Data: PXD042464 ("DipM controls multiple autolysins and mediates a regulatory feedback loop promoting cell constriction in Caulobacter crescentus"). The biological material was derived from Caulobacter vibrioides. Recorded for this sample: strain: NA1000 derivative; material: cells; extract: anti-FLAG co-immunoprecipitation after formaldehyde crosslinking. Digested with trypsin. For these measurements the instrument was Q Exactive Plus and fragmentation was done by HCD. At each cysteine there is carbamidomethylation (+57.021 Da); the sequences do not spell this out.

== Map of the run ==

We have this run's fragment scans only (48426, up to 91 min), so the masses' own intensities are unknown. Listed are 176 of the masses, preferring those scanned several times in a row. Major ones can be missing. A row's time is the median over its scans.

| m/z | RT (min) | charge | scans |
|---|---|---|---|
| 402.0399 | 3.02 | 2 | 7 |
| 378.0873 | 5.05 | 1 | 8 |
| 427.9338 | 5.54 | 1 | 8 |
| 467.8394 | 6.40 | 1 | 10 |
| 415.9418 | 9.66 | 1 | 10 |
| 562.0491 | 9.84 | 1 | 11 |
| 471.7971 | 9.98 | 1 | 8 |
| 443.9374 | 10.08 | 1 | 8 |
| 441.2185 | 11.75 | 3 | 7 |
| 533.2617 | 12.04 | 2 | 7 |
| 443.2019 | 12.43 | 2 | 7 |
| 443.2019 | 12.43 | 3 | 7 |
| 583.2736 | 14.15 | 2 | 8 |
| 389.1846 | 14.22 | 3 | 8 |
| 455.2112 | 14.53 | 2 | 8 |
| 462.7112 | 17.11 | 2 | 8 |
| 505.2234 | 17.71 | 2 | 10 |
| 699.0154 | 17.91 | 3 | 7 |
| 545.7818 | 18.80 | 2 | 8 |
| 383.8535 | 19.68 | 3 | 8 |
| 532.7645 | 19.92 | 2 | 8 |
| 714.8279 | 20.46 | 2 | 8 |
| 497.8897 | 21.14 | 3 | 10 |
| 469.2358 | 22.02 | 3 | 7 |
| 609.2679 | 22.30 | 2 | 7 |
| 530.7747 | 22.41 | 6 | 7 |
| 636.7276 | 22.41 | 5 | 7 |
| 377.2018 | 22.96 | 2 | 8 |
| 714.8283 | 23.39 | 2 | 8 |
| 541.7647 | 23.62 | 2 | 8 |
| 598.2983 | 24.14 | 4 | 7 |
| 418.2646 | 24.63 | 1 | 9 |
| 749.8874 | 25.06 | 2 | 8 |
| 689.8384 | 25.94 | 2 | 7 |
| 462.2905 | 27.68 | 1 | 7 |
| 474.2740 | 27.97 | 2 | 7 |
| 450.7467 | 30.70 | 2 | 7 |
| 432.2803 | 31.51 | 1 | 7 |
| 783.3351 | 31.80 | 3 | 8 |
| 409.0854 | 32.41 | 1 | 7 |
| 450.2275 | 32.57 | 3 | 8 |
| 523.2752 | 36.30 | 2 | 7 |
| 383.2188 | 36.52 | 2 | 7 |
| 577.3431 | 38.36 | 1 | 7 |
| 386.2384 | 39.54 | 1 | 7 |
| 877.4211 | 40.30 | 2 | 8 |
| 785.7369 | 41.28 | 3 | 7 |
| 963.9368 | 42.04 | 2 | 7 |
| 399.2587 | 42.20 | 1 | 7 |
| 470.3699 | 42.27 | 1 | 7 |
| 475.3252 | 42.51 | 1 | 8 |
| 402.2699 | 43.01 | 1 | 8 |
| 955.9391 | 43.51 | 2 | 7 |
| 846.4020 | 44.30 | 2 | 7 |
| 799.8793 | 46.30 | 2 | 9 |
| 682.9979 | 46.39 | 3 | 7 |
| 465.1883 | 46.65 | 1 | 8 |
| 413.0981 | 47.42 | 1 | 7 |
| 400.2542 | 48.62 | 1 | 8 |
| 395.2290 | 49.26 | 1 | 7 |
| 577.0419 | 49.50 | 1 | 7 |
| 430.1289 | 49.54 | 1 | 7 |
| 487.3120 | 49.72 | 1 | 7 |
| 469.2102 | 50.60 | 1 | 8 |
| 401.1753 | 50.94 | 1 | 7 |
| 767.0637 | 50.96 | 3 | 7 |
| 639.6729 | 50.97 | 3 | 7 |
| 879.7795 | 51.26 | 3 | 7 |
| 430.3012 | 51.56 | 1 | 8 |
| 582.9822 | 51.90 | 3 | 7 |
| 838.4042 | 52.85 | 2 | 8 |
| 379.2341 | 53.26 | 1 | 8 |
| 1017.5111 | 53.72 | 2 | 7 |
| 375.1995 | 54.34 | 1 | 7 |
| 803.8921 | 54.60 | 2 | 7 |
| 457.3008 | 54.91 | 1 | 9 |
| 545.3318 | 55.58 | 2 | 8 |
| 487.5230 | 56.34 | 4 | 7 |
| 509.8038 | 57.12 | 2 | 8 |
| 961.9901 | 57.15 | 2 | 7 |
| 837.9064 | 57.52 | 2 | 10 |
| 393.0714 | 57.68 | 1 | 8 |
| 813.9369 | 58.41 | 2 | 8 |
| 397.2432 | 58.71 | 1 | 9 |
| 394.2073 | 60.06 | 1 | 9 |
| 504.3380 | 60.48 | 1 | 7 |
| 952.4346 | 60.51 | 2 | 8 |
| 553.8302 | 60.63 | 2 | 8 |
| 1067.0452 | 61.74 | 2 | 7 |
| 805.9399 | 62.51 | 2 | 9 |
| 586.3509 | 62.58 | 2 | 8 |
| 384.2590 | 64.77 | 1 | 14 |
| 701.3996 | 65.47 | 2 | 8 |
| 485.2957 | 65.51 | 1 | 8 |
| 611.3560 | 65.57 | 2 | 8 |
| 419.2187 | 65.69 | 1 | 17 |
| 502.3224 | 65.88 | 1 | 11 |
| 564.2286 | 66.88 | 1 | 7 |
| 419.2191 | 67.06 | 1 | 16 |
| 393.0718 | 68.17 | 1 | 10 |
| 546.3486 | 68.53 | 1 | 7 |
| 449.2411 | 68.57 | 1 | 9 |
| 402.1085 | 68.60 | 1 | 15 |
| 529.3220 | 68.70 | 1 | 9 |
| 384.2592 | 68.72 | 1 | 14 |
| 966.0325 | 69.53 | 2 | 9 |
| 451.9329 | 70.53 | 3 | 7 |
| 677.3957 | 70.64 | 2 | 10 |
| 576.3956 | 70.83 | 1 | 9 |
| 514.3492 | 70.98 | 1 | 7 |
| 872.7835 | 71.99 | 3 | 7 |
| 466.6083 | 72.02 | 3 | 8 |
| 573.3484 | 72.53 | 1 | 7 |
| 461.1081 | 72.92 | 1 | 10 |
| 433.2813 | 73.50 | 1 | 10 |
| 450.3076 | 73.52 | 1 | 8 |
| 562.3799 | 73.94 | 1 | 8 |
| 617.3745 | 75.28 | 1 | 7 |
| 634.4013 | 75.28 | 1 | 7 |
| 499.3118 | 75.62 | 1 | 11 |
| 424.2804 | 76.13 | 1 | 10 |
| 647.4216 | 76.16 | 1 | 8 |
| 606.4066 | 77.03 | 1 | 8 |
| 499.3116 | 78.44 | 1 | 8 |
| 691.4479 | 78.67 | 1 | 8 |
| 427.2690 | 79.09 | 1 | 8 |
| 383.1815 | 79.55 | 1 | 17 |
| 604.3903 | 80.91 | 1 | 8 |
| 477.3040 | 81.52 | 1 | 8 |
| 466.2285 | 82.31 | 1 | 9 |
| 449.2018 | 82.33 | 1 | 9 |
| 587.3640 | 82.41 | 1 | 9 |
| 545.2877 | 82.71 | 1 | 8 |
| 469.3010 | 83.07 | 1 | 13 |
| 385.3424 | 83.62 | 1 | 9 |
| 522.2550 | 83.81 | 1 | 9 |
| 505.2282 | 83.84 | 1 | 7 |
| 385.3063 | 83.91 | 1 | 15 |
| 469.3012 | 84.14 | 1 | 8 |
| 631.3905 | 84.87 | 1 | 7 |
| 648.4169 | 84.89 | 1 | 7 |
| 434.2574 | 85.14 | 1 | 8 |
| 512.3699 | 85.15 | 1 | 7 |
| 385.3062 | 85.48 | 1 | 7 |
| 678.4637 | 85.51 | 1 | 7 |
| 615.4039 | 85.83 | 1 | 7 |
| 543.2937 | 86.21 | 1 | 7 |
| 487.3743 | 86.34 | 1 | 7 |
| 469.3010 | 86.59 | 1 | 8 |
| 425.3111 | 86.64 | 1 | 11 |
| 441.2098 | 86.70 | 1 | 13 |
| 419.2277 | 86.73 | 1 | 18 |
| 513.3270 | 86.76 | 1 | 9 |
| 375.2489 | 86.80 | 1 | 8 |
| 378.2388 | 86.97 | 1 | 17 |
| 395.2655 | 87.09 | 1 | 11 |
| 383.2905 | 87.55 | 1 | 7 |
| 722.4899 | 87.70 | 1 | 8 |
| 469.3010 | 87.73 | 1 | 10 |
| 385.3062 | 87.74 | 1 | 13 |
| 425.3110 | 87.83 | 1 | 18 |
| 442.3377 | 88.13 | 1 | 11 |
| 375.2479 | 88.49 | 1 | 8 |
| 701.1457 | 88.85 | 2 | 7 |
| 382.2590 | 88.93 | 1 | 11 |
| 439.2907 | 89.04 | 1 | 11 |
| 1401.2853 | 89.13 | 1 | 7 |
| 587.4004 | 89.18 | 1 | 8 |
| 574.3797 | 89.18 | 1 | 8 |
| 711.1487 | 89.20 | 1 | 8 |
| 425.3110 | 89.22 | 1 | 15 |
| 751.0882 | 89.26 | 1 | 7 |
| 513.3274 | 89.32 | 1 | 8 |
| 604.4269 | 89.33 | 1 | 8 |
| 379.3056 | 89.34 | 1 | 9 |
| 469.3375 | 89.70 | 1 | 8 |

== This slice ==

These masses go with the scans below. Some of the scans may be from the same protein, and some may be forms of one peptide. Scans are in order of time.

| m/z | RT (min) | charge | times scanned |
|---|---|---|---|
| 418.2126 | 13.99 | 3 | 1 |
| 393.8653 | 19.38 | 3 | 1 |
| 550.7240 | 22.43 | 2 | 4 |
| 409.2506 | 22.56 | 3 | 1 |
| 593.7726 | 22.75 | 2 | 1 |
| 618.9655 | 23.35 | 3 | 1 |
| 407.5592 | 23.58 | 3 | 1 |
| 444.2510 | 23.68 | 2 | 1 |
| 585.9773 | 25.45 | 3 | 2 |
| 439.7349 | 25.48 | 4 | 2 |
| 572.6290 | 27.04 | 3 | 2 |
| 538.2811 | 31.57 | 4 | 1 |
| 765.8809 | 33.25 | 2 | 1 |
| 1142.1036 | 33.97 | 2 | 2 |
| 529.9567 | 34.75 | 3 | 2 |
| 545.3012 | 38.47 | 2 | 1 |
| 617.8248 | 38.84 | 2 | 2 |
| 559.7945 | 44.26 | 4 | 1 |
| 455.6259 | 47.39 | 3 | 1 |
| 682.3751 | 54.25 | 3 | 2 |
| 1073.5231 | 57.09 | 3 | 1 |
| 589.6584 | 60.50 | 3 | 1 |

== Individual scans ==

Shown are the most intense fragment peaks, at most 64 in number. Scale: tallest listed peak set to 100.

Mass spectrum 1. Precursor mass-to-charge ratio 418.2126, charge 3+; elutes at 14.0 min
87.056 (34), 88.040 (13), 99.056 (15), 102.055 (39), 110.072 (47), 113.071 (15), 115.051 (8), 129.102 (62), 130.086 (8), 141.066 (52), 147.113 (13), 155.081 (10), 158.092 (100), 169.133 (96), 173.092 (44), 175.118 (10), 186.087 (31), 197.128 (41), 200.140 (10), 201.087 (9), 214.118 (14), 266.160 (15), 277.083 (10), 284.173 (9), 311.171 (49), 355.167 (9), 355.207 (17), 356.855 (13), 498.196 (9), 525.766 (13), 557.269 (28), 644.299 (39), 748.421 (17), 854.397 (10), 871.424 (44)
Potential peptides: {"NAPVNLSSDAHK": "firm, 99%"}
From: Probable coniferyl aldehyde dehydrogenase (calB, Q9A777)
Matched peaks:
  87.056 a1
  88.040 imm D
  110.072 imm H
  129.102 y1-H2O
  130.086 y1-NH3
  147.113 y1
  158.092 a2
  169.133 int PV-CO
  186.087 b2
  197.128 int PV
  214.118 int VN
  266.160 y2-H2O
  284.173 y2
  311.171 int PVN
  355.207 y3
  525.766 y10-NH3++
  557.269 y5
  644.299 y6
  854.397 y8-NH3
  871.424 y8

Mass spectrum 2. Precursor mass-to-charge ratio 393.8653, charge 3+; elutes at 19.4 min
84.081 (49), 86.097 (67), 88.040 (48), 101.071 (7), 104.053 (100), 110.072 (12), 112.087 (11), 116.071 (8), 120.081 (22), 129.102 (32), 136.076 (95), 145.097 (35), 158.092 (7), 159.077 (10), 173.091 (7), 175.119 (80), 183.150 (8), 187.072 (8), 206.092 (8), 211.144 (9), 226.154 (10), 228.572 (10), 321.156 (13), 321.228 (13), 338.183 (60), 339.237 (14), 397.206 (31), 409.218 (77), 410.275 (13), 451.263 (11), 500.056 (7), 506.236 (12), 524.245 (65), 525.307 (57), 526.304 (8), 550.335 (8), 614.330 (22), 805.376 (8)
Potential peptides: {"KPIADMDAYR": "firm, 99%"}
From: NADP-dependent malic enzyme (CCNA_03663, A0A0H3CFK2)
Matched peaks:
  84.081 imm K-NH3
  86.097 imm L/I
  88.040 imm D
  104.053 imm M
  112.087 imm R-NH3
  136.076 imm Y
  158.092 y1-NH3
  159.077 int AD-CO
  175.119 y1
  183.150 int PI-CO
  187.072 int AD
  211.144 int PI
  226.154 b2
  321.156 y2-NH3
  321.228 b3-H2O
  338.183 y2
  339.237 b3
  397.206 int PIAD
  409.218 y3
  410.275 b4
  506.236 y4-H2O
  524.245 y4
  525.307 b5

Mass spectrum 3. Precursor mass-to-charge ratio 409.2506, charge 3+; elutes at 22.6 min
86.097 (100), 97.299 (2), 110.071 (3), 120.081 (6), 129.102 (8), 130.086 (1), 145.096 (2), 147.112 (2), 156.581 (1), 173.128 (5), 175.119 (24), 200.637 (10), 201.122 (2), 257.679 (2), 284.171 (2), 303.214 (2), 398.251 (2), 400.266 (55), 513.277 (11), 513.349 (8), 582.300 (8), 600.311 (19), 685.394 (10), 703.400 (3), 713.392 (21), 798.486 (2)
Potential peptides: {"RLGADSLIPKR": "firm, 99%"}
From: Energy-dependent translational throttle protein EttA (ettA, A0A0H3CA59)
Matched peaks:
  86.097 imm L/I
  173.128 int SL-CO
  175.119 y1
  200.637 y3++
  201.122 int SL
  303.214 y2
  398.251 b4
  400.266 y3
  513.277 b5
  513.349 y4
  582.300 b6-H2O
  600.311 b6
  685.394 a7
  713.392 b7

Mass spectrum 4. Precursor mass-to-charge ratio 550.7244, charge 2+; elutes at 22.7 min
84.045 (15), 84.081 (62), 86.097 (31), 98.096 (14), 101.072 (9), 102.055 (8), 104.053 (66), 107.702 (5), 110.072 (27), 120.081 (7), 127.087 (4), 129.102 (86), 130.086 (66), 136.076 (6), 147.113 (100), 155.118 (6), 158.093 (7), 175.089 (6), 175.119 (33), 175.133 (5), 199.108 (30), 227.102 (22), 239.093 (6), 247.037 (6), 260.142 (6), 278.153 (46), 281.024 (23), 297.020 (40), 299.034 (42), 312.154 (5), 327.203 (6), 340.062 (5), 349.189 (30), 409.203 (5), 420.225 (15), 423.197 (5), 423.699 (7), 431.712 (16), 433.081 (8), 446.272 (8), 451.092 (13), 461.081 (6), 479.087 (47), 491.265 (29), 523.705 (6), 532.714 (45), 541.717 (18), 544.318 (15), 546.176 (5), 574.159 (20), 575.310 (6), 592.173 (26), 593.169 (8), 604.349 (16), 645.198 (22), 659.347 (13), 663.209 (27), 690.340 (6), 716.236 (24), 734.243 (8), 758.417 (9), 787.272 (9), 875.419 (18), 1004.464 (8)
Potential peptides: not identified

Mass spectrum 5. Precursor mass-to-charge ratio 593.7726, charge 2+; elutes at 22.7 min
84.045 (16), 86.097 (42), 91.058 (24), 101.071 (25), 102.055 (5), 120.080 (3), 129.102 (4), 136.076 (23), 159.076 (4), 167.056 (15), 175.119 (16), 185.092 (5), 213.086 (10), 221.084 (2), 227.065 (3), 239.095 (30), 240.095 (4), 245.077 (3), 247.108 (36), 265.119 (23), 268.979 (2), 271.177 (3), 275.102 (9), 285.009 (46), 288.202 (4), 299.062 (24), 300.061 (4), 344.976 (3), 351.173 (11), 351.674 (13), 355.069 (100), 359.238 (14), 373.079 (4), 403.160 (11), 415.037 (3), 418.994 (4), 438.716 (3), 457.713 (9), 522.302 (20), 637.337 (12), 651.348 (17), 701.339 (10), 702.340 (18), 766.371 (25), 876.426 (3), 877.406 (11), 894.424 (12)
Potential peptides: {"EYQDEYALR": "firm, 99%"}
From: acetyl-CoA C-acyltransferase (CCNA_03575, A0A0H3CFB3)
Matched peaks:
  84.045 imm E-H2O
  86.097 imm L/I
  101.071 imm Q
  102.055 a1
  136.076 imm Y
  175.119 y1
  265.119 a2
  271.177 y2-NH3
  275.102 b2-H2O
  288.202 y2
  359.238 y3
  403.160 b3-H2O
  438.716 y7-H2O++
  522.302 y4
  651.348 y5
  766.371 y6
  876.426 y7-H2O
  877.406 y7-NH3
  894.424 y7

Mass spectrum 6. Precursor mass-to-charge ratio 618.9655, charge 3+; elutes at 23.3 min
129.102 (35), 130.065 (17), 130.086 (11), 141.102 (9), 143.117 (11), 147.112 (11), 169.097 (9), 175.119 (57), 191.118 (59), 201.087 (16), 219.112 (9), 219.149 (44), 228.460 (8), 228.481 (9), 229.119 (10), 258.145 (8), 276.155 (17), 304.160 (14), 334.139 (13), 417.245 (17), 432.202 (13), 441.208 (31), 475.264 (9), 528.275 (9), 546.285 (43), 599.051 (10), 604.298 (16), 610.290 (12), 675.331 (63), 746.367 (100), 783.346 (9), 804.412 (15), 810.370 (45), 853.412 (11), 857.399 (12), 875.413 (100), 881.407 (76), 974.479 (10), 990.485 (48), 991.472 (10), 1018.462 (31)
Potential peptides: {"VTGHSGAAEAVEAEELER": "firm, 99%"}
From: Ferrous iron transport protein A (CCNA_00748, A0A0H3C4I3)
Matched peaks:
  175.119 y1
  201.087 int AE
  229.119 int VE
  258.145 b3
  304.160 y2
  417.245 y3
  432.202 b10-H2O++
  441.208 b10++
  528.275 y4-H2O
  546.285 y4
  610.290 b7
  675.331 y5
  746.367 y6
  810.370 b9
  853.412 a10
  857.399 y7-H2O
  875.413 y7
  881.407 b10
  974.479 y8

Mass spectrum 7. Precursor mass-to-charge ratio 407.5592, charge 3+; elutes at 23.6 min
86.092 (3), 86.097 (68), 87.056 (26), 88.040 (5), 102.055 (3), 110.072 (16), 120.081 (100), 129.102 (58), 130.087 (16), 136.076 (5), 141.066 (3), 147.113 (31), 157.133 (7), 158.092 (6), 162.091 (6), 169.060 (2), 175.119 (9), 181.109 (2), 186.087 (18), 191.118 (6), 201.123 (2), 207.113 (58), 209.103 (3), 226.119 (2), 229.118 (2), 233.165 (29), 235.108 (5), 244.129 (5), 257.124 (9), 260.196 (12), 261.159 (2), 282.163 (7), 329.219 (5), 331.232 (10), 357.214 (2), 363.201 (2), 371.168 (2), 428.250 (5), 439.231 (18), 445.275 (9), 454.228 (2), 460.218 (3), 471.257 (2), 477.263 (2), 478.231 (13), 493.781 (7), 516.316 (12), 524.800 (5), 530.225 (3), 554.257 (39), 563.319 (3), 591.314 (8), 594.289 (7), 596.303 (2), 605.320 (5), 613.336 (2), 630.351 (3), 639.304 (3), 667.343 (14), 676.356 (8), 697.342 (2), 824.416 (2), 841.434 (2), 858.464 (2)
Potential peptides: {"SFKDLNANAIK": "firm, 99%"}
From: Adenylosuccinate synthetase (purA, B8H3C9)
Matched peaks:
  86.097 imm L/I
  87.056 imm N
  88.040 imm D
  120.081 imm F
  129.102 y1-H2O
  130.087 y1-NH3
  147.113 y1
  158.092 int NA-CO
  186.087 int NA
  201.123 int DL-CO
  207.113 a2
  229.118 int DL
  235.108 b2
  244.129 int KD
  257.124 int ANA
  260.196 y2
  331.232 y3
  357.214 int KDL
  363.201 b3
  371.168 int NANA
  428.250 y4-NH3
  445.275 y4
  460.218 b4-H2O
  471.257 int KDLN
  478.231 b4
  493.781 y9++
  516.316 y5
  563.319 a5
  591.314 b5
  613.336 y6-NH3
  630.351 y6
  841.434 y8-NH3
  858.464 y8

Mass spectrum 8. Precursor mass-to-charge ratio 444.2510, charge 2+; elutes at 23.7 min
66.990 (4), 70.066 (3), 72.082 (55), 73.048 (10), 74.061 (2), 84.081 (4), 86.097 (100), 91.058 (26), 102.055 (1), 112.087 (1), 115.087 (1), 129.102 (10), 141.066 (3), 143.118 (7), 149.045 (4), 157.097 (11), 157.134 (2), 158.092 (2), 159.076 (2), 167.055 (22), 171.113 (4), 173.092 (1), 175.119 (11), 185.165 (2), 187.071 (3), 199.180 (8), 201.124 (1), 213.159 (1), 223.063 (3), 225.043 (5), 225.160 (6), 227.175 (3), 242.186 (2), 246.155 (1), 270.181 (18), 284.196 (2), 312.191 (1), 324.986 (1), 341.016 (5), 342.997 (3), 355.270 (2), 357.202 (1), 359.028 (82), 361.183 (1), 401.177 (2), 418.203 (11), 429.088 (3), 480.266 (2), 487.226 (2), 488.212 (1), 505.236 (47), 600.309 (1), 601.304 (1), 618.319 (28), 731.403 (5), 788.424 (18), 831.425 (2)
Potential peptides: {"VGLLSGGER": "firm, 99%"}
From: Energy-dependent translational throttle protein EttA (ettA, A0A0H3CA59)
Matched peaks:
  72.082 imm V
  86.097 imm L/I
  102.055 imm E
  112.087 imm R-NH3
  129.102 a2
  143.118 int GL-CO
  157.097 b2
  158.092 y1-NH3
  159.076 int GE-CO
  171.113 int GL
  175.119 y1
  187.071 int GE
  199.180 int LL-CO
  201.124 int LS
  227.175 int LL
  242.186 a3
  270.181 b3
  284.196 int GLL
  357.202 y7-H2O++
  361.183 y3
  401.177 y4-NH3
  418.203 y4
  487.226 y5-H2O
  488.212 y5-NH3
  505.236 y5
  600.309 y6-H2O
  618.319 y6
  731.403 y7
  788.424 y8

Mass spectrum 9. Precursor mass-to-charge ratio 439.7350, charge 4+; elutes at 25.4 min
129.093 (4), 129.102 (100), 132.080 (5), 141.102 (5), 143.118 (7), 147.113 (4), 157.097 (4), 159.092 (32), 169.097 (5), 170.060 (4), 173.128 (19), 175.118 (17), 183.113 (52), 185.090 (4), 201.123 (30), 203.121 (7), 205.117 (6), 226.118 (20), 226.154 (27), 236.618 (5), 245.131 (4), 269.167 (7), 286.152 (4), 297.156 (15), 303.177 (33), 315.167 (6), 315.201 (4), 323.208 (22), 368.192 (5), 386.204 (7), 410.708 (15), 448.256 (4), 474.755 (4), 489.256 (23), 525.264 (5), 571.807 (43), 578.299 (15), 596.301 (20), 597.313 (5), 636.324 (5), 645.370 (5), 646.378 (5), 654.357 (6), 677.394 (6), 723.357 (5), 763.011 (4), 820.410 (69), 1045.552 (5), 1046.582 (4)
Potential peptides: {"EVADKAPPKPSFWQR": "firm, 99%"}
From: Aldo-keto reductase family protein (CCNA_02590, A0A0H3C9H2)
Matched peaks:
  141.102 int AP-CO
  157.097 int PS-CO
  159.092 imm W
  169.097 int AP
  175.118 y1
  185.090 int PS
  201.123 a2
  226.154 int PK
  236.618 y3-NH3++
  245.131 y3++
  286.152 y2-NH3
  303.177 y2
  315.167 int ADK
  323.208 int PPK
  386.204 int ADKA
  410.708 y6++
  474.755 y7++
  489.256 y3
  525.264 b5-H2O
  571.807 y9++
  596.301 b6-H2O
  636.324 y4
  654.357 int PPKPSF
  723.357 y5
  820.410 y6
  1045.552 y8

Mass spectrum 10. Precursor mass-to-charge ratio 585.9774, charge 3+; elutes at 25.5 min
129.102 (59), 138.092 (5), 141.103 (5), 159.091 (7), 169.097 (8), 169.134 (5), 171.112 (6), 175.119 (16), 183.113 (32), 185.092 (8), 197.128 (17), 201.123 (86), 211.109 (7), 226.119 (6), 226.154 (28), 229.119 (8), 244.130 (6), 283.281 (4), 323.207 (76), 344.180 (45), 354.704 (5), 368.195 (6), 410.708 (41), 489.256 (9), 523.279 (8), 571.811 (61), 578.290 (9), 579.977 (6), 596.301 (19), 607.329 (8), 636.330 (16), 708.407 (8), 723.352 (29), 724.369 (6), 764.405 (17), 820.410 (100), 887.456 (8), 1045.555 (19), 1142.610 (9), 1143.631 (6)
Same neutral mass as scan 9, in a different charge state and at about the same time. The peaks in common include scan 9's y1, y3, y4, y5, y6, y6++, y8 and y9++.
Potential peptides: {"EVADKAPPKPSFWQR": "firm, 99%"}
From: Aldo-keto reductase family protein (CCNA_02590, A0A0H3C9H2)
Matched peaks:
  141.103 int AP-CO
  159.091 imm W
  169.097 int AP
  171.112 int VA
  175.119 y1
  185.092 int PS
  201.123 a2
  211.109 b2-H2O
  226.154 int PK
  229.119 b2
  244.130 int DK
  323.207 int PPK
  410.708 y6++
  489.256 y3
  523.279 y8++
  571.811 y9++
  579.977 precursor-H2O+++
  596.301 b6-H2O
  607.329 y10++
  636.330 y4
  723.352 y5
  764.405 y13++
  820.410 y6
  1045.555 y8
  1142.610 y9

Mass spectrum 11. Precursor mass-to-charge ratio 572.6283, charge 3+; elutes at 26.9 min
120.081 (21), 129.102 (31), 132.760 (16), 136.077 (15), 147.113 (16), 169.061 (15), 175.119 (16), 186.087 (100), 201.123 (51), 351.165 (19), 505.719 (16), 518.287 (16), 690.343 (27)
Potential peptides: {"ANVTVVGAQWGDEGKGK": "good, 90%"}
From: Adenylosuccinate synthetase (purA, B8H3C9)
Matched peaks:
  129.102 y1-H2O
  147.113 y1
  169.061 b2-NH3
  186.087 b2
  201.123 int VT
  518.287 y5
  690.343 y7

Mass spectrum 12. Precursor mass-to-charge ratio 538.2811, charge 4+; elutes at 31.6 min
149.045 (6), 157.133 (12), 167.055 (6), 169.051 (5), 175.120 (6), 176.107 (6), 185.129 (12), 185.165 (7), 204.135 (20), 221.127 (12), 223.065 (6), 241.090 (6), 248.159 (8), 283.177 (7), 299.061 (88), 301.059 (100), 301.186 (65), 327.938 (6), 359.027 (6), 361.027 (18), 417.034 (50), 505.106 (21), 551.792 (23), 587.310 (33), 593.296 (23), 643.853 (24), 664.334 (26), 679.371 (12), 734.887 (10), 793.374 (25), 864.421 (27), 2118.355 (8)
Potential peptides: {"KTFTDAEALAFHRYPTPGK": "good, 90%"}
From: NADP-dependent malic enzyme (CCNA_03663, A0A0H3CFK2)
Matched peaks:
  157.133 int AL-CO
  185.129 int AL
  204.135 y2
  283.177 y3-H2O
  301.186 y3
  551.792 y9++
  587.310 y10++
  593.296 b5
  643.853 y11++
  664.334 b6
  679.371 y12++
  734.887 y13-H2O++
  793.374 b7
  864.421 b8

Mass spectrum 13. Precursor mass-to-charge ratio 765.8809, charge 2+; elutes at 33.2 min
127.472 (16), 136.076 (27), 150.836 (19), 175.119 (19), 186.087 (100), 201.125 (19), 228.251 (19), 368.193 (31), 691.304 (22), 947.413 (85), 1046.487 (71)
Potential peptides: {"ANVTVVGAQWGDEGK": "good, 90%"}
From: Adenylosuccinate synthetase (purA, B8H3C9)
Matched peaks:
  186.087 b2
  201.125 int VT
  368.193 b4-H2O
  691.304 y6
  947.413 y9
  1046.487 y10

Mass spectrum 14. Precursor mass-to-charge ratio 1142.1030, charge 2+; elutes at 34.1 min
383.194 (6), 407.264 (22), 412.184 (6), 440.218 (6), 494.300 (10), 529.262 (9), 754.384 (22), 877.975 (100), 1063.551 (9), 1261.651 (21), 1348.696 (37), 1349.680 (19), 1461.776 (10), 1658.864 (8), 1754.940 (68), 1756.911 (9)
Potential peptides: no peptide assigned

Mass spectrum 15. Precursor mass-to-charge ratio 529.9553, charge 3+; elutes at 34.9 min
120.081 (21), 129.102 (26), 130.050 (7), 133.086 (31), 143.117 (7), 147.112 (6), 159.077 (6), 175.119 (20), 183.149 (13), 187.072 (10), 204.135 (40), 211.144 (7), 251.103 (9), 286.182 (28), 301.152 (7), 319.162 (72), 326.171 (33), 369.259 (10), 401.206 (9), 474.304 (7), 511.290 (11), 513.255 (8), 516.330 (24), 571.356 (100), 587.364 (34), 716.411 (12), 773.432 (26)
Potential peptides: {"RIVFAEGEDPSVIR": "firm, 99%"}
From: NADP-dependent malic enzyme (CCNA_03663, A0A0H3CFK2)
Matched peaks:
  120.081 imm F
  159.077 int EG-CO
  175.119 y1
  187.072 int EG
  286.182 y5++
  369.259 b3
  474.304 y4
  516.330 b4
  571.356 y5
  587.364 b5
  716.411 b6
  773.432 b7

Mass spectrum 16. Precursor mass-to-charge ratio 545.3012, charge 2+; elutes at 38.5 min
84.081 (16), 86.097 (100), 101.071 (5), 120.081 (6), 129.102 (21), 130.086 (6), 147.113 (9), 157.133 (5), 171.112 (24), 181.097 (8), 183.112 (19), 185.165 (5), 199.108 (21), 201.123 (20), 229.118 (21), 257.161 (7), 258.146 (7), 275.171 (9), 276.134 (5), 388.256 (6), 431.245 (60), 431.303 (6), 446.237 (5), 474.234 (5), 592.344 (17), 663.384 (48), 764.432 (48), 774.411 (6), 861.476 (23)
Potential peptides: {"LDPTAGFLQK": "firm, 99%"}
From: NADP-dependent malic enzyme (CCNA_03663, A0A0H3CFK2)
Matched peaks:
  84.081 imm K-NH3
  86.097 imm L/I
  101.071 imm Q
  120.081 imm F
  129.102 y1-H2O
  130.086 y1-NH3
  147.113 y1
  171.112 int PT-CO
  181.097 int PT-H2O
  199.108 int PT
  201.123 a2
  229.118 b2
  257.161 y2-H2O
  258.146 y2-NH3
  275.171 y2
  276.134 int AGF
  388.256 y3
  431.245 y8++
  446.237 int GFLQ
  474.234 int PTAGF
  592.344 y5
  663.384 y6
  764.432 y7
  861.476 y8

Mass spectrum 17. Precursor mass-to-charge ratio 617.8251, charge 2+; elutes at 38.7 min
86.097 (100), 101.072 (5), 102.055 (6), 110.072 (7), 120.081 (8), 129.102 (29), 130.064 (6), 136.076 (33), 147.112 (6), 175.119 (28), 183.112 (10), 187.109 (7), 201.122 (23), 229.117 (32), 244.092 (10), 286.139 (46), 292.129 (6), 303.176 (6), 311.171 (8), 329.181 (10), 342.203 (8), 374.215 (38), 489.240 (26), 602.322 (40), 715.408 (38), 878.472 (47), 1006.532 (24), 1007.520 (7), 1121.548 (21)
Potential peptides: {"LDGAYLLDAQR": "firm, 99%"}
From: FeS assembly protein SufD (sufD, A0A0H3C7S9)
Matched peaks:
  86.097 imm L/I
  101.072 imm Q
  136.076 imm Y
  175.119 y1
  201.122 a2
  229.117 b2
  244.092 int DGA
  286.139 b3
  292.129 int GAY
  303.176 y2
  342.203 int LLD
  374.215 y3
  489.240 y4
  602.322 y5
  715.408 y6
  878.472 y7
  1006.532 y9
  1121.548 y10

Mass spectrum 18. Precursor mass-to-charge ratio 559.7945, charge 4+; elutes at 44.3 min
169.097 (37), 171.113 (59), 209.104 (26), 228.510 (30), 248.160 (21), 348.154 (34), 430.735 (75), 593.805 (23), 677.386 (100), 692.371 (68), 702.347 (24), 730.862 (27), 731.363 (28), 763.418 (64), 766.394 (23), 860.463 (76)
Potential peptides: {"HADLTSVVTHGGLDGVTSQLTK": "tentative, 60%"}
From: FeS assembly protein SufD (sufD, A0A0H3C7S9), if the peptide is right
Matched peaks:
  209.104 b2
  248.160 y2
  677.386 y6
  702.347 b14++
  730.862 b15++
  731.363 b15++ iso1

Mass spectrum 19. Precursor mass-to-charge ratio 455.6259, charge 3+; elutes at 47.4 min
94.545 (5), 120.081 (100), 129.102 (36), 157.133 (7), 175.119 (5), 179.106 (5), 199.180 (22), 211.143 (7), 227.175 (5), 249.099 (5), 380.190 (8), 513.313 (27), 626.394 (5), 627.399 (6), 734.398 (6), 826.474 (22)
Potential peptides: {"LIALKAEIPQLR": "good, 90%"}
From: Glycosyl transferase family protein (CCNA_00502, A0A0H3C700)
Matched peaks:
  175.119 y1
  199.180 a2
  227.175 b2
  513.313 y4
  626.394 y5
  826.474 y7

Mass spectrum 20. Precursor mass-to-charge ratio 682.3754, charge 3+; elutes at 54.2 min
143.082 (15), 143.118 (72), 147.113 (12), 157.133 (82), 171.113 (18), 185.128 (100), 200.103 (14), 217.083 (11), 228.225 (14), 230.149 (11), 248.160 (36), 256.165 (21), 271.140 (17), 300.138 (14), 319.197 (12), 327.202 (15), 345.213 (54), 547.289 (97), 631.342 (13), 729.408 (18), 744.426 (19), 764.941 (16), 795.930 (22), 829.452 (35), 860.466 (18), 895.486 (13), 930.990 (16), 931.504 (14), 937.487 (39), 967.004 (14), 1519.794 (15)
Potential peptides: {"IAAAQAAGLFKDEIVPMATK": "good, 90%"}
From: acetyl-CoA C-acyltransferase (CCNA_03575, A0A0H3CFB3)
Matched peaks:
  143.082 int AA
  143.118 int GL-CO
  147.113 y1
  157.133 a2
  171.113 int GL
  185.128 b2
  200.103 int AQ
  230.149 y2-H2O
  248.160 y2
  256.165 b3
  271.140 int AAQ
  300.138 int PMA
  319.197 y3
  327.202 b4
  547.289 y5
  795.930 y15++
  895.486 y17++
  930.990 y18++

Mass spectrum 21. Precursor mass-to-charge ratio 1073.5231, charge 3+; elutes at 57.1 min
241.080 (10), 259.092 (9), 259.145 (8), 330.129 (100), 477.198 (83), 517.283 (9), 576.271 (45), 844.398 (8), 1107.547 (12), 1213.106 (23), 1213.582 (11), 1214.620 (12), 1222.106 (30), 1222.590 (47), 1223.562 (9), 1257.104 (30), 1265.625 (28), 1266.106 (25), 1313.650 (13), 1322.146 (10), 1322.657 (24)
Potential peptides: {"[Acetyl]-SEAFVLSPDFNPAETSSGVRPLATADRGER": "tentative, 60%"}
From: Ferrous iron transport protein A (CCNA_00748, A0A0H3C4I3), if the peptide is right
Matched peaks:
  241.080 b2-H2O
  259.092 b2
  259.145 y4++
  330.129 b3
  477.198 b4
  517.283 y4
  576.271 b5
  1107.547 y21-NH3++
  1213.106 y23-H2O++
  1213.582 y23-NH3++
  1222.106 y23++
  1257.104 y24-NH3++
  1265.625 y24++
  1313.650 y25-NH3++
  1322.146 y25++
  1322.657 y25++ iso1

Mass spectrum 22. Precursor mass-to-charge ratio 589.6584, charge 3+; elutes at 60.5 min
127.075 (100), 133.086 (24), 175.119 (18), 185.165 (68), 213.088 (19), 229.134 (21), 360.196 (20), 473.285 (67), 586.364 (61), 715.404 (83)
Potential peptides: {"LVGLDPDTAGLEIINAR": "good, 90%"}
From: NADP-dependent malic enzyme (CCNA_03663, A0A0H3CFK2)
Matched peaks:
  175.119 y1
  185.165 a2
  213.088 int DP
  360.196 y3
  473.285 y4
  586.364 y5
  715.404 y6

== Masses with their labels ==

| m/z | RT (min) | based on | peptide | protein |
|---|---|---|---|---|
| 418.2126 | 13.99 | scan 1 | NAPVNLSSDAHK | calB |
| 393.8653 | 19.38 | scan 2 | KPIADMDAYR | NADP-dependent malic enzyme (A0A0H3CFK2) |
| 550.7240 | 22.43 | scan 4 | unknown | - |
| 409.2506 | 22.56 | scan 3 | RLGADSLIPKR | ettA |
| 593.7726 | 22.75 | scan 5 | EYQDEYALR | acetyl-CoA C-acyltransferase (A0A0H3CFB3) |
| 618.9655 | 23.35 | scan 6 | VTGHSGAAEAVEAEELER | Ferrous iron transport protein A (A0A0H3C4I3) |
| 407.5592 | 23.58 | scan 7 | SFKDLNANAIK | purA |
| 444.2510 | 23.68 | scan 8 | VGLLSGGER | ettA |
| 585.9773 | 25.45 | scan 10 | EVADKAPPKPSFWQR | Aldo-keto reductase family protein (A0A0H3C9H2) |
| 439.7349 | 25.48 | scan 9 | EVADKAPPKPSFWQR | Aldo-keto reductase family protein (A0A0H3C9H2) |
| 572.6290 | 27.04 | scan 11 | ANVTVVGAQWGDEGKGK | purA |
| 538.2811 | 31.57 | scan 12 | KTFTDAEALAFHRYPTPGK | NADP-dependent malic enzyme (A0A0H3CFK2) |
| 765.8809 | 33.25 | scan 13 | ANVTVVGAQWGDEGK | purA |
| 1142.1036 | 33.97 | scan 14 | unknown | - |
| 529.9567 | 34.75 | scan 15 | RIVFAEGEDPSVIR | NADP-dependent malic enzyme (A0A0H3CFK2) |
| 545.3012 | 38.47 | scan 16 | LDPTAGFLQK | NADP-dependent malic enzyme (A0A0H3CFK2) |
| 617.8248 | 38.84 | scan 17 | LDGAYLLDAQR | sufD |
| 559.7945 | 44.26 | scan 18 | HADLTSVVTHGGLDGVTSQLTK (uncertain) | sufD, if the peptide is right |
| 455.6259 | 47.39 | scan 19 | LIALKAEIPQLR | Glycosyl transferase family protein (A0A0H3C700) |
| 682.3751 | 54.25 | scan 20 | IAAAQAAGLFKDEIVPMATK | acetyl-CoA C-acyltransferase (A0A0H3CFB3) |
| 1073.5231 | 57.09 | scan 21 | [Acetyl]-SEAFVLSPDFNPAETSSGVRPLATADRGER (uncertain) | Ferrous iron transport protein A (A0A0H3C4I3), if the peptide is right |
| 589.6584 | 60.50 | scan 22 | LVGLDPDTAGLEIINAR | NADP-dependent malic enzyme (A0A0H3CFK2) |

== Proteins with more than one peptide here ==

- Scans 2, 12, 15, 16 and 22: 5 peptides of NADP-dependent malic enzyme (CCNA_03663, A0A0H3CFK2). These scans cover residues 12-30, 417-426, 433-442, 453-466 and 494-510 of its 766 residues.
- Scans 3 and 8: 2 peptides of Energy-dependent translational throttle protein EttA (ettA, A0A0H3CA59). These scans cover residues 442-450 and 537-547 of its 555 residues.
- Scans 5 and 20: 2 peptides of acetyl-CoA C-acyltransferase (CCNA_03575, A0A0H3CFB3). These scans cover residues 166-174 and 179-198 of its 395 residues.
- Scans 7, 11 and 13: 3 peptides of Adenylosuccinate synthetase (purA, B8H3C9). These scans cover residues 2-18 and 384-394 of its 428 residues.